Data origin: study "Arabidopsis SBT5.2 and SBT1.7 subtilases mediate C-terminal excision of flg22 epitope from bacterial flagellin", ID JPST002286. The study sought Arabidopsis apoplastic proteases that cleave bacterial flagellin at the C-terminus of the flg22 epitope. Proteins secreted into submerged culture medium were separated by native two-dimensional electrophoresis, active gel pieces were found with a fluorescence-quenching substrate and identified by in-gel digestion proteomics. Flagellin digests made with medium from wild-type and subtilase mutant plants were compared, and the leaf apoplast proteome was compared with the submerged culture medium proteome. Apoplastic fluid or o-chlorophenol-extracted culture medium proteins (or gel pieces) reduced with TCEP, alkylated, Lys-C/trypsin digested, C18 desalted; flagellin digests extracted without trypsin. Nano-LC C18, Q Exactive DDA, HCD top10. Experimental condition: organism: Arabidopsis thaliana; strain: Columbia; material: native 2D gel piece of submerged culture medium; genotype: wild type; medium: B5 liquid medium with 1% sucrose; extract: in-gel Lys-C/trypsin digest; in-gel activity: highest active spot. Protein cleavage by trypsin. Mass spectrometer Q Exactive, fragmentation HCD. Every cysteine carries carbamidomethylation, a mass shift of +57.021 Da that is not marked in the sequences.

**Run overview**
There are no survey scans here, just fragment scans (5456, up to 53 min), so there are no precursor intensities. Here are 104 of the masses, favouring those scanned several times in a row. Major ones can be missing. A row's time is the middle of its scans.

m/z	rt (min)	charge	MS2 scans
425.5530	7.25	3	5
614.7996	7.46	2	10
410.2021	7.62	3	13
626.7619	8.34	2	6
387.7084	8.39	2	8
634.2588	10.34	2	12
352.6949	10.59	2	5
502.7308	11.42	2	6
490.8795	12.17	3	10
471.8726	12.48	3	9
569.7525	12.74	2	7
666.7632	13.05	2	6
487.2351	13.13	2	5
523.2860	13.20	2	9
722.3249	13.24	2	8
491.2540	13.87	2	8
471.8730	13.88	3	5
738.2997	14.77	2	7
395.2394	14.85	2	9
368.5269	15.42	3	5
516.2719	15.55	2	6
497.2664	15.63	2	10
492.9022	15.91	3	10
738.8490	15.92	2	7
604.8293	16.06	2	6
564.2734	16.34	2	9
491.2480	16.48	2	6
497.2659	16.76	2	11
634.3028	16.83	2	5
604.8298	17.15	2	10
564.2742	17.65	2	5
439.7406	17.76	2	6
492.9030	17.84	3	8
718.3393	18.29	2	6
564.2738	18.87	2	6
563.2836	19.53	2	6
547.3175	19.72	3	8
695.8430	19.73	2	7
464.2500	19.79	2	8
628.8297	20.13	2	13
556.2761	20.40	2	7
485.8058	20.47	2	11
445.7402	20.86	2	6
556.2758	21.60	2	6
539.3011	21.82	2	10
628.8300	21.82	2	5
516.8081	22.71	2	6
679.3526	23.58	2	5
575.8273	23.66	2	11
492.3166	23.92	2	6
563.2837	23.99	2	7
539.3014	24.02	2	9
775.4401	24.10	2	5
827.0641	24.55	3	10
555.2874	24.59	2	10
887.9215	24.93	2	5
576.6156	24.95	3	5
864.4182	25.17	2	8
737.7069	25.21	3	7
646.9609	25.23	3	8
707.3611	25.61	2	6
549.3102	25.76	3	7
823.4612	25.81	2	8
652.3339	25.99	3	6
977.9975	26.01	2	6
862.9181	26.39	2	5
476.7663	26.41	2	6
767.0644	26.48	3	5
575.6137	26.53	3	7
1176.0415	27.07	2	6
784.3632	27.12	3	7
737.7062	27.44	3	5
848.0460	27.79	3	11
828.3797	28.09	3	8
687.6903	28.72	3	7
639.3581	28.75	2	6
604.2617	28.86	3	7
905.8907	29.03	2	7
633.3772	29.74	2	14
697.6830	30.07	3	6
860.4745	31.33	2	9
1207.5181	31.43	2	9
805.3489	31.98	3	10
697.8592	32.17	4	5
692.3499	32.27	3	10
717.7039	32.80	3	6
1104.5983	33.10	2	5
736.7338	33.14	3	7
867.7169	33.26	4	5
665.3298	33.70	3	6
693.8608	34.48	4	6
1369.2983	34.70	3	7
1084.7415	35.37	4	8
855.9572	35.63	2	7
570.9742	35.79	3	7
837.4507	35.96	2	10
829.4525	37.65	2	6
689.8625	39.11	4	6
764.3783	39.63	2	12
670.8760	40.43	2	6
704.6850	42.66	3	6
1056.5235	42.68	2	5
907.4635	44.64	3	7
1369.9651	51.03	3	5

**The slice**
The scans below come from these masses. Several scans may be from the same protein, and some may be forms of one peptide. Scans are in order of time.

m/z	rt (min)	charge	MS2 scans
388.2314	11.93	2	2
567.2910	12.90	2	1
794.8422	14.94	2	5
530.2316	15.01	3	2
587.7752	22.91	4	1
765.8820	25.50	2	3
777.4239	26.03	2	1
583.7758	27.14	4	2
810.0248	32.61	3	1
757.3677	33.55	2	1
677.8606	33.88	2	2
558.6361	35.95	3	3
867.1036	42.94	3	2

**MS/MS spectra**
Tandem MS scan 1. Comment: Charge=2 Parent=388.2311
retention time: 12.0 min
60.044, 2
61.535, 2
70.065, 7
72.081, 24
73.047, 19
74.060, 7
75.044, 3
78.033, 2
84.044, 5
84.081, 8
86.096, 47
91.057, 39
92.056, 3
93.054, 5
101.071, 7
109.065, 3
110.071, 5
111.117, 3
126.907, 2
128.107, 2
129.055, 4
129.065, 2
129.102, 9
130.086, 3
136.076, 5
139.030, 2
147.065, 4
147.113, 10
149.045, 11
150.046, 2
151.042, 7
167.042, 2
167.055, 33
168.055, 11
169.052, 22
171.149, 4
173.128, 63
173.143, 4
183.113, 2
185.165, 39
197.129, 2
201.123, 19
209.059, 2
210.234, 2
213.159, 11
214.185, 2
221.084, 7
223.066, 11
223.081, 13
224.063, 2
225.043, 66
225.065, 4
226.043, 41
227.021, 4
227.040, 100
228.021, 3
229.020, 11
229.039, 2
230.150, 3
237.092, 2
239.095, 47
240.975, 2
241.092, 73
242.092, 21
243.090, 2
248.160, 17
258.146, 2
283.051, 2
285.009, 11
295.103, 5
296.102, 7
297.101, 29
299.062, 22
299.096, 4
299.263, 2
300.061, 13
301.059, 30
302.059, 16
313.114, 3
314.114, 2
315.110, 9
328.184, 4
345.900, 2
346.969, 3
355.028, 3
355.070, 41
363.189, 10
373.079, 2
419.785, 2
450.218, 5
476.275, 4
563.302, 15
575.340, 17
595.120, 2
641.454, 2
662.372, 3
Potential peptides:
1. TVVLDTK (leaning, 75%)
Protein: Acid beta-fructofuranosidase 4, vacuolar (BFRUCT4, Q39041, Arabidopsis thaliana), if the peptide is right
Assigned peaks:
immonium V	72.081
a1	74.060
immonium K-NH3	84.081
immonium L/I	86.096
y1-H2O	129.102
y1-NH3	130.086
y1	147.113
a2	173.128
b2-H2O	183.113
b2	201.123
y2-H2O	230.150
y2	248.160
y3	363.189
y4	476.275
y5	575.340

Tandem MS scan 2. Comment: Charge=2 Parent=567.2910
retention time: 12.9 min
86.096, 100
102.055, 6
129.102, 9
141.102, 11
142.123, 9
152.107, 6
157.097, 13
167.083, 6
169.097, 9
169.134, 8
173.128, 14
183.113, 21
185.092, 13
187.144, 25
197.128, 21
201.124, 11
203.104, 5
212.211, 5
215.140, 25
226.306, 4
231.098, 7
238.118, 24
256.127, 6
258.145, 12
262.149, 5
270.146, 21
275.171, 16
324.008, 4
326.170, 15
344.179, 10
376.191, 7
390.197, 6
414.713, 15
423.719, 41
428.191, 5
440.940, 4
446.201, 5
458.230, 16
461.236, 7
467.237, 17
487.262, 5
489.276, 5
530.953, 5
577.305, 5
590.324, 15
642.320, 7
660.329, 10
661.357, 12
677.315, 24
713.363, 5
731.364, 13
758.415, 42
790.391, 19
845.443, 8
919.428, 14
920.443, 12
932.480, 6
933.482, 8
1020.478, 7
Potential peptides:
1. LTELSEADQK (fairly confident, 90%)
Protein: Nudix hydrolase 3 (NUDT3, Q8L831, Arabidopsis thaliana)
Assigned peaks:
immonium L/I	86.096
immonium E	102.055
y1-H2O	129.102
a2	187.144
b2-H2O	197.128
b2	215.140
y2-NH3	258.145
y2	275.171
b3-H2O	326.170
b3	344.179
y3	390.197
y4	461.236
y6	677.315
y7	790.391
y8	919.428
y9	1020.478

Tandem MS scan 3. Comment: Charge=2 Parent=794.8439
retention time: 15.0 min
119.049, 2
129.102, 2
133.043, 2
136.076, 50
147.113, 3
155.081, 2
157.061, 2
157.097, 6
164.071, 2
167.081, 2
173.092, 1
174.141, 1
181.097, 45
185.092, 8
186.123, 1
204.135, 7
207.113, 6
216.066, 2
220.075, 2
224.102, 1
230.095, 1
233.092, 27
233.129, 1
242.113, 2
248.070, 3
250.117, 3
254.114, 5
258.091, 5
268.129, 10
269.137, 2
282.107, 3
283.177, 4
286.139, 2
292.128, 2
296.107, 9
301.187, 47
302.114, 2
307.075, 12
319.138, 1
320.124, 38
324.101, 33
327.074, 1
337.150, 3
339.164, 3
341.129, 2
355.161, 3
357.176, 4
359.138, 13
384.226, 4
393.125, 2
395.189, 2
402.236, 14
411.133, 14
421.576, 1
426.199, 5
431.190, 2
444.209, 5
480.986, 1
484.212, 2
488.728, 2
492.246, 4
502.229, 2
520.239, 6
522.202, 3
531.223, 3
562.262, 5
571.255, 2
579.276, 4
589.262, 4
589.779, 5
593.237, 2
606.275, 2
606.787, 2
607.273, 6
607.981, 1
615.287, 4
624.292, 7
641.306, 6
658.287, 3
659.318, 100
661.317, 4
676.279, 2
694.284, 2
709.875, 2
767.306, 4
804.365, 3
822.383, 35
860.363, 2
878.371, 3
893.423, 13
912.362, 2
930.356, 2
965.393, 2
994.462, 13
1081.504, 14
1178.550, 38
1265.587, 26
Potential peptides:
1. YCSPSTAYPCTPGK (confident, 99%)
Protein: Endochitinase At2g43620 (At2g43620, O22841, Arabidopsis thaliana)
Assigned peaks:
y1-H2O	129.102
immonium C(cam)	133.043
immonium Y	136.076
y1	147.113
int PG	155.081
int SP-CO	157.097
int SP-H2O	167.081
int TA	173.092
int SP	185.092
y2-H2O	186.123
y2	204.135
int CS-CO	220.075
int PC-CO	230.095
int CS	248.070
int PC	258.091
int PST-H2O	268.129
y3-H2O	283.177
int PST	286.139
a2	296.107
y3	301.187
b2	324.101
int PCT-H2O	341.129
int PSTA	357.176
int PCT	359.138
y4-H2O	384.226
b3-H2O	393.125
y4	402.236
b3	411.133
y9-H2O 2+	488.728
int PSTAY	520.239
int YPCT	522.202
y5	562.262
y11 2+	589.779
y12-H2O 2+	624.292
y6-H2O	641.306
y6	659.318
b7	767.306
y7-H2O	804.365
y7	822.383
y8	893.423
b8-H2O	912.362
b8	930.356
y9	994.462
y10	1081.504
y11	1178.550
y12	1265.587

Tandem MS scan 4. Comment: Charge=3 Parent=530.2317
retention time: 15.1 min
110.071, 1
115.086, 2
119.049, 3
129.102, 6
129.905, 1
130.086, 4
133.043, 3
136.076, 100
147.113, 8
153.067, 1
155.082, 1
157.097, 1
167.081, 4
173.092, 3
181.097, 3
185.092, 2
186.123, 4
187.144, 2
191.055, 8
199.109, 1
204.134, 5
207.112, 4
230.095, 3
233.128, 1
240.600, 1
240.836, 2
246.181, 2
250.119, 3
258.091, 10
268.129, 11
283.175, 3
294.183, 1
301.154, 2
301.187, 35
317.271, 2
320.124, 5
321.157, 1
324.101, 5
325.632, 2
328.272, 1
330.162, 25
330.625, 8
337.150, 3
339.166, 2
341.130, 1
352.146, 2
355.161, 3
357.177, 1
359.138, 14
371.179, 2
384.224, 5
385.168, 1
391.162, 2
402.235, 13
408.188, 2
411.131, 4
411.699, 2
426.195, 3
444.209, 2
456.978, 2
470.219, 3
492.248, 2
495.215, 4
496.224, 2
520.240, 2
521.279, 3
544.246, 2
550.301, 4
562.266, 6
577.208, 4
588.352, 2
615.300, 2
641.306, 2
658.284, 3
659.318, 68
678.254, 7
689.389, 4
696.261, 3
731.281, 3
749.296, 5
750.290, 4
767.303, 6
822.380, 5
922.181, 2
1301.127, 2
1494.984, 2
The same neutral mass as scan 3, in a different charge state and at about the same time. Shared peaks include that scan's b7, y1, y2, y3, y4, y5, y6 and y7.
Potential peptides:
1. YCSPSTAYPCTPGK (confident, 99%)
Protein: Endochitinase At2g43620 (At2g43620, O22841, Arabidopsis thaliana)
Assigned peaks:
y1-H2O	129.102
y1-NH3	130.086
immonium C(cam)	133.043
immonium Y	136.076
y1	147.113
int PG	155.082
int SP-CO	157.097
int SP-H2O	167.081
int TA	173.092
int TP-H2O	181.097
int SP	185.092
y2-H2O	186.123
int TP	199.109
y2	204.134
int PC-CO	230.095
int PC	258.091
y3-H2O	283.175
y3	301.187
y6-H2O 2+	321.157
b2	324.101
y6 2+	330.162
int PCT-H2O	341.130
int PSTA	357.177
int PCT	359.138
y4-H2O	384.224
y4	402.235
b3	411.131
y7 2+	411.699
int PSTAY	520.240
y5	562.266
b5-H2O	577.208
y6-H2O	641.306
y6	659.318
b6-H2O	678.254
b6	696.261
b7-H2O	749.296
b7	767.303
y7	822.380

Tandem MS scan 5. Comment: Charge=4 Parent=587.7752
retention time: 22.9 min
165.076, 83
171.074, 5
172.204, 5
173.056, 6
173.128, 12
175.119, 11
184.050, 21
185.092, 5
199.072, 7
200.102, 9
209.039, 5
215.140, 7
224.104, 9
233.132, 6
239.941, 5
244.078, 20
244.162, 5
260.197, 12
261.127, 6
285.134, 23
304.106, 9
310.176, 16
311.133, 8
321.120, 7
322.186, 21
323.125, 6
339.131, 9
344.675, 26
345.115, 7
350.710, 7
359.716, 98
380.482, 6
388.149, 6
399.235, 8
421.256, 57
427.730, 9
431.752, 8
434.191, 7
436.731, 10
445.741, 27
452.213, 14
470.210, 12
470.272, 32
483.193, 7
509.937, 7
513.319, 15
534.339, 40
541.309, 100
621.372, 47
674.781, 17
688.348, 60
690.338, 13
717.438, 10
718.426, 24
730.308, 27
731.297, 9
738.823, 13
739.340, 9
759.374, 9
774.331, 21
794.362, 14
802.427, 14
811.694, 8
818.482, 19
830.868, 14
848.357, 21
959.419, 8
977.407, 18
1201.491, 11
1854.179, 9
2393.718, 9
Potential peptides:
1. REIAAM[+15.9949]LAQFSHESGSFCYK (confident, 99%)
Protein: Endochitinase At2g43620 (At2g43620, O22841, Arabidopsis thaliana) (or a close relative)
Assigned peaks:
y2	310.176
b6 2+	344.675
b3	399.235
b8-H2O 2+	427.730
b8 2+	436.731
y3	470.210
b4	470.272
b5	541.309
y11 2+	674.781
b6	688.348
y12-NH3 2+	730.308
y12 2+	738.823
y13 2+	774.331
y14 2+	830.868
y7	848.357
y8	977.407
y10	1201.491

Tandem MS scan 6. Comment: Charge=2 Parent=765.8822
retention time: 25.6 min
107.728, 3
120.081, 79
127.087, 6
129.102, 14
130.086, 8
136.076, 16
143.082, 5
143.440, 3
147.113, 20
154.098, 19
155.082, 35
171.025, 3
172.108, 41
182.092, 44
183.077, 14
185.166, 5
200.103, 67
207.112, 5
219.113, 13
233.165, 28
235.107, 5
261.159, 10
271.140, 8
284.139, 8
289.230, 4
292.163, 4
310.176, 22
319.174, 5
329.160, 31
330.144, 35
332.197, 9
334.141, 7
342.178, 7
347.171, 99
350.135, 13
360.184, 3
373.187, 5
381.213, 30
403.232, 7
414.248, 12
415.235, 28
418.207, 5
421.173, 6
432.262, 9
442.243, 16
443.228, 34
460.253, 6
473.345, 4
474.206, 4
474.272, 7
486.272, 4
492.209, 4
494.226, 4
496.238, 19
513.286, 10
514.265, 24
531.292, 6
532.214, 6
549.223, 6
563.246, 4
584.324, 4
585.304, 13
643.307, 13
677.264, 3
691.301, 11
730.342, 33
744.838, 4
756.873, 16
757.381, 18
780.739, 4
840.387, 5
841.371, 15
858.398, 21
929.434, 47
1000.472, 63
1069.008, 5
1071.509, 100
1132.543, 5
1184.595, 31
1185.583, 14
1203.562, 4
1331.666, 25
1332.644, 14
Potential peptides:
1. QAFIAAAQSFDAYK (confident, 99%)
Protein: Endochitinase At2g43620 (At2g43620, O22841, Arabidopsis thaliana)
Assigned peaks:
immonium F	120.081
y1-H2O	129.102
y1-NH3	130.086
immonium Y	136.076
int AA	143.082
y1	147.113
a2	172.108
b2-H2O	182.092
b2-NH3	183.077
b2	200.103
int SF-CO	207.112
int AF	219.113
int FI-CO	233.165
int SF	235.107
int FI	261.159
int AAQ	271.140
y2-H2O	292.163
y2	310.176
a3	319.174
b3-H2O	329.160
b3-NH3	330.144
int AFI	332.197
int FDA	334.141
int AAAQ	342.178
b3	347.171
int SFD	350.135
y3	381.213
int AFIA	403.232
int SFDA	421.173
a4	432.262
b4-H2O	442.243
b4-NH3	443.228
b4	460.253
y4	496.238
b5-H2O	513.286
b5-NH3	514.265
b5	531.292
b6-H2O	584.324
b6-NH3	585.304
y5	643.307
y6	730.342
p-H2O 2+	756.873
p-H2O 2+ isotope	757.381
y7-H2O	840.387
y7-NH3	841.371
y7	858.398
y8	929.434
y9	1000.472
y10	1071.509
b11-H2O	1132.543
y11	1184.595
y12	1331.666

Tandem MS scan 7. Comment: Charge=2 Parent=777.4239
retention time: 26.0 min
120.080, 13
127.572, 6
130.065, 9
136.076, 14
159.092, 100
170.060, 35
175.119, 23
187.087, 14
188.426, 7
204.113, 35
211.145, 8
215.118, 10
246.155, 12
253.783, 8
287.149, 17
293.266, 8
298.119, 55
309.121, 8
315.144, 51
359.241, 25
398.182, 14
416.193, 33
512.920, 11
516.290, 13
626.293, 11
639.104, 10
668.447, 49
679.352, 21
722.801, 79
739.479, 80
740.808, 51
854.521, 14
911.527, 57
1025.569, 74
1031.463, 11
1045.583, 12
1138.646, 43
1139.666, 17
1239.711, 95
Potential peptides:
1. WQTLNGDAPLVIAR (confident, 99%)
Protein: Glycerophosphodiester phosphodiesterase GDPDL1 (GDPDL1, Q7Y208, Arabidopsis thaliana)
Assigned peaks:
immonium W	159.092
y1	175.119
int PL	211.145
y2	246.155
a2	287.149
b2-NH3	298.119
b2	315.144
y3	359.241
b3-H2O	398.182
b3	416.193
b5-NH3	626.293
y6	668.447
y7	739.479
y8	854.521
y9	911.527
y10	1025.569
y11	1138.646
y12	1239.711

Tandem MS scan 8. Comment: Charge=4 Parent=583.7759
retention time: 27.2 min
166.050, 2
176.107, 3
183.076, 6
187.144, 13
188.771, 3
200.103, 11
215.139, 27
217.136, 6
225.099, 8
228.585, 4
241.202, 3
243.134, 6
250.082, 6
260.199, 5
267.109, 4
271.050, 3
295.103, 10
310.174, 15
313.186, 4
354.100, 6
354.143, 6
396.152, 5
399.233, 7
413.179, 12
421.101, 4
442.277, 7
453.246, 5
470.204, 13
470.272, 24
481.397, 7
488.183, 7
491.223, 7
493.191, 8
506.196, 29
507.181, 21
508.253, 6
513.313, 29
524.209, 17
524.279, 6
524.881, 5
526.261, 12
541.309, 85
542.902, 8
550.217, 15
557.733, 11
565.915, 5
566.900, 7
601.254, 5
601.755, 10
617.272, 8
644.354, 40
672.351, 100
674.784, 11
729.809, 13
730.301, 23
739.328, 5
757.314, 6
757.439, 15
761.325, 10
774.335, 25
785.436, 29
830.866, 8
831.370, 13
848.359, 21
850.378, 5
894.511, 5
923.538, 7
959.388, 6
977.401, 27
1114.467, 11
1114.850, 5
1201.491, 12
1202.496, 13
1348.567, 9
Against scan 5, this peptide measures about 16.00 Da lighter. Shared peaks include that scan's y2, y3, y7, y8, y10, y11 2+, y13 2+ and y14 2+. Moved by the same mass: that scan's b6 to 672.351.
Potential peptides:
1. REIAAMLAQFSHESGSFCYK (confident, 99%)
Protein: Endochitinase At2g43620 (At2g43620, O22841, Arabidopsis thaliana) (or a close relative)
Assigned peaks:
int AQ	200.103
int EI-CO	215.139
int SH	225.099
int EI	243.134
int HE	267.109
y2	310.174
int LAQ	313.186
int SHE	354.143
b3	399.233
a4	442.277
b4-NH3	453.246
y3	470.204
b4	470.272
a5	513.313
b5-NH3	524.279
b5	541.309
y9 2+	557.733
y10 2+	601.254
y4	617.272
a6	644.354
b6	672.351
y11 2+	674.784
y12-H2O 2+	729.809
y12-NH3 2+	730.301
a7	757.439
y6	761.325
y13 2+	774.335
b7	785.436
y14 2+	830.866
y14 2+ isotope	831.370
y7	848.359
y8-H2O	959.388
y8	977.401
y9	1114.467
y10	1201.491
y10 isotope	1202.496
y11	1348.567

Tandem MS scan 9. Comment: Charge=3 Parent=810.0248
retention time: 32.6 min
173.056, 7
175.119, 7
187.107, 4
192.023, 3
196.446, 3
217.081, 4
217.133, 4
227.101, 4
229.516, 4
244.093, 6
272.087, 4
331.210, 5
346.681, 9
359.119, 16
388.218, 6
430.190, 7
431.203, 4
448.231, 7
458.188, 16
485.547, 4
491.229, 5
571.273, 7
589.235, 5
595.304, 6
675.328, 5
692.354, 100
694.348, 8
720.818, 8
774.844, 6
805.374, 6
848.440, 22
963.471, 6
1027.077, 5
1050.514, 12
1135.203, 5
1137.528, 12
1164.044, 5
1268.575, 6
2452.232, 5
Potential peptides:
1. DGADVIDCSVQMSSDGVPFCLR (confident, 99%)
Protein: Glycerophosphodiester phosphodiesterase GDPDL1 (GDPDL1, Q7Y208, Arabidopsis thaliana)
Assigned peaks:
b2	173.056
y1	175.119
int SV	187.107
b3	244.093
y5 2+	346.681
b4	359.119
a5	430.190
y3-NH3	431.203
y3	448.231
b5	458.188
b6	571.273
y4	595.304
y5-NH3	675.328
y5	692.354
y7	848.440
y8	963.471
y10	1137.528
y11	1268.575

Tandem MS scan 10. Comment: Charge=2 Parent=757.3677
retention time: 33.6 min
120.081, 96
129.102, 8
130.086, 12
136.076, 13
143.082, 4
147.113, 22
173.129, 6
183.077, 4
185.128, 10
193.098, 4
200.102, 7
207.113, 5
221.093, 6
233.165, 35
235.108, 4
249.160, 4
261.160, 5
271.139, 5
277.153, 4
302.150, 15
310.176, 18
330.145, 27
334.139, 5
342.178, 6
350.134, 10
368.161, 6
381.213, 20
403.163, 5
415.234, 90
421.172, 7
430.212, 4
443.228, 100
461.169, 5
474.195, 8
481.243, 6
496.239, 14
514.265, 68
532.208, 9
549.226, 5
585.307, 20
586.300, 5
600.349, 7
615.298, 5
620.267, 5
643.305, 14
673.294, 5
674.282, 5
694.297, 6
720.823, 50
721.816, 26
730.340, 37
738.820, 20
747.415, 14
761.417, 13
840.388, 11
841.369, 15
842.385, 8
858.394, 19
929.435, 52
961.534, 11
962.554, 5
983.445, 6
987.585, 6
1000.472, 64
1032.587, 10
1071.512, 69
Relative to scan 6, the neutral mass is about 17.03 Da lighter. The peaks in common include scan 6's y3, y4, y5, y6, y7, y8, y9 and y10. Moved by the same mass: scan 6's b2 to 183.077, b3 to 330.145, b4 to 443.228, b5 to 514.265.
Potential peptides:
1. [-17.0265]-QAFIAAAQSFDAYK (confident, 99%)
Protein: Endochitinase At2g43620 (At2g43620, O22841, Arabidopsis thaliana)
Assigned peaks:
immonium F	120.081
y1-H2O	129.102
y1-NH3	130.086
immonium Y	136.076
int AA	143.082
y1	147.113
b2	183.077
int IA	185.128
int AQ	200.102
int SF-CO	207.113
int FI-CO	233.165
int SF	235.108
int FI	261.160
int AAQ	271.139
a3	302.150
y2	310.176
b3	330.145
int FDA	334.139
int AAAQ	342.178
int SFD	350.134
y3	381.213
a4	415.234
int SFDA	421.172
b4	443.228
y4	496.239
b5	514.265
b6	585.307
y5	643.305
y6	730.340
y7-H2O	840.388
y7-NH3	841.369
y7	858.394
y8	929.435
y9-NH3	983.445
y9	1000.472
y10	1071.512

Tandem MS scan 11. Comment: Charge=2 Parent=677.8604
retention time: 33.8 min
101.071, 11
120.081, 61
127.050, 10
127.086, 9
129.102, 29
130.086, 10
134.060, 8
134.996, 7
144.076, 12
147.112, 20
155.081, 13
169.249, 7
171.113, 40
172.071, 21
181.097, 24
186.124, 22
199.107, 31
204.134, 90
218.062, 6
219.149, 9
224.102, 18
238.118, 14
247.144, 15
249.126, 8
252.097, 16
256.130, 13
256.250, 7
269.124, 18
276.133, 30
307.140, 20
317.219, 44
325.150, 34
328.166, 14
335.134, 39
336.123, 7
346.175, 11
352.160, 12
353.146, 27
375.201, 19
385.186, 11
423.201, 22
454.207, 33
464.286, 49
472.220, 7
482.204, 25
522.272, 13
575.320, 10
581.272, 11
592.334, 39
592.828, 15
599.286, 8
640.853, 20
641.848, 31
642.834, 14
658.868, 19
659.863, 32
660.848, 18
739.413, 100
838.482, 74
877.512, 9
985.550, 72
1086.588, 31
Potential peptides:
1. NGPTFVFQFLGK (confident, 99%)
Protein: Glycerophosphodiester phosphodiesterase GDPDL1 (GDPDL1, Q7Y208, Arabidopsis thaliana)
Assigned peaks:
immonium Q	101.071
immonium F	120.081
int GP-CO	127.086
y1-H2O	129.102
y1-NH3	130.086
a2	144.076
y1	147.112
int GP	155.081
int LG	171.113
b2	172.071
int PT-H2O	181.097
y2-H2O	186.124
int PT	199.107
y2	204.134
int FV-CO	219.149
int GPT-H2O	238.118
int FV	247.144
b3-NH3	252.097
int GPT	256.130
b3	269.124
int FQ	276.133
y3	317.219
int PTF-H2O	328.166
int PTF	346.175
b4-H2O	352.160
b4-NH3	353.146
int VFQ	375.201
int FQF	423.201
y4	464.286
int FVFQ	522.272
y5-NH3	575.320
b6-NH3	599.286
y6	739.413
y7	838.482
y8	985.550
y9	1086.588

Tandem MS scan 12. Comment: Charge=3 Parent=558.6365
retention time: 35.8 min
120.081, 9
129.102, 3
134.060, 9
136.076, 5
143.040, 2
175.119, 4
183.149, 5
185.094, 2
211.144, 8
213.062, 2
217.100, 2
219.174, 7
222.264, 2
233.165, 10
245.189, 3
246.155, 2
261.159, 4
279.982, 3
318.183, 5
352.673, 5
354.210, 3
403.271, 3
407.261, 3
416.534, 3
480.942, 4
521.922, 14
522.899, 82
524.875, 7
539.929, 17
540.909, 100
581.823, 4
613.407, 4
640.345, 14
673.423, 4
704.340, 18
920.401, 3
Potential peptides:
1. FLGLPLLTDPDM[+15.9949]VAR (fairly confident, 90%)
Protein: Endochitinase At2g43620 (At2g43620, O22841, Arabidopsis thaliana)
Assigned peaks:
immonium F	120.081
y1	175.119
a2	233.165
y2	246.155
b2	261.159
b3	318.183
y6 2+	352.673
y6-CH4SO	640.345
y6	704.340
y8	920.401

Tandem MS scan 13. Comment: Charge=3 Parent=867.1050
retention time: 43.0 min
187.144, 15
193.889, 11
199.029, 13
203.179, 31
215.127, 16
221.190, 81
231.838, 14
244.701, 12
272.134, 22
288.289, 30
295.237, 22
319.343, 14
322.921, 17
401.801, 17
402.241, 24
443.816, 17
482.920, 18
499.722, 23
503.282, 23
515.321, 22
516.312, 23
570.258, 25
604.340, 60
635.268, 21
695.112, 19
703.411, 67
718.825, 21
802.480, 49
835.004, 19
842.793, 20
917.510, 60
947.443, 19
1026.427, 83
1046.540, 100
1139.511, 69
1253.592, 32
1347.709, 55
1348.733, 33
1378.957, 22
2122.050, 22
Potential peptides:
1. TDRFDGNGYLISTIEDVVTTLNR (fairly confident, 90%)
Protein: Glycerophosphodiester phosphodiesterase GDPDL1 (GDPDL1, Q7Y208, Arabidopsis thaliana)
Assigned peaks:
y2-NH3	272.134
y3	402.241
b10 2+	570.258
y5	604.340
b5	635.268
y6	703.411
y7	802.480
y8	917.510
b9	1026.427
y9	1046.540
b10	1139.511
y12	1347.709

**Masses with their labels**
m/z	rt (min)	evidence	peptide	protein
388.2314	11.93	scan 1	TVVLDTK (uncertain)	BFRUCT4, if the peptide is right
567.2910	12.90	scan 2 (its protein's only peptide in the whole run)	LTELSEADQK	NUDT3 (rests on one peptide)
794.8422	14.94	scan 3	YCSPSTAYPCTPGK	At2g43620
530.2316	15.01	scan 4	YCSPSTAYPCTPGK	At2g43620
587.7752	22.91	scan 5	REIAAM[+15.9949]LAQFSHESGSFCYK	At2g43620 (or a close relative)
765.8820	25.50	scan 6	QAFIAAAQSFDAYK	At2g43620
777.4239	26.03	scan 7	WQTLNGDAPLVIAR	GDPDL1
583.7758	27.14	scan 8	REIAAMLAQFSHESGSFCYK	At2g43620 (or a close relative)
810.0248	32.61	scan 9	DGADVIDCSVQMSSDGVPFCLR	GDPDL1
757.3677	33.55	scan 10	[-17.0265]-QAFIAAAQSFDAYK	At2g43620
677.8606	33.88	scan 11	NGPTFVFQFLGK	GDPDL1
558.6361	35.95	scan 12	FLGLPLLTDPDM[+15.9949]VAR	At2g43620
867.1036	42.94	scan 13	TDRFDGNGYLISTIEDVVTTLNR	GDPDL1

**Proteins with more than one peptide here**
- Scans 3, 4, 5, 6, 8, 10 and 12: 4 peptides of Endochitinase At2g43620 (At2g43620, O22841, Arabidopsis thaliana). These scans cover residues 119-132, 138-157, 165-178 and 200-214 of its 283 residues. 1 of the peptides could also come from a close relative.
- Scans 7, 9, 11 and 13: 4 peptides of Glycerophosphodiester phosphodiesterase GDPDL1 (GDPDL1, Q7Y208, Arabidopsis thaliana). These scans cover residues 42-55, 153-175, 229-240 and 392-413 of its 763 residues.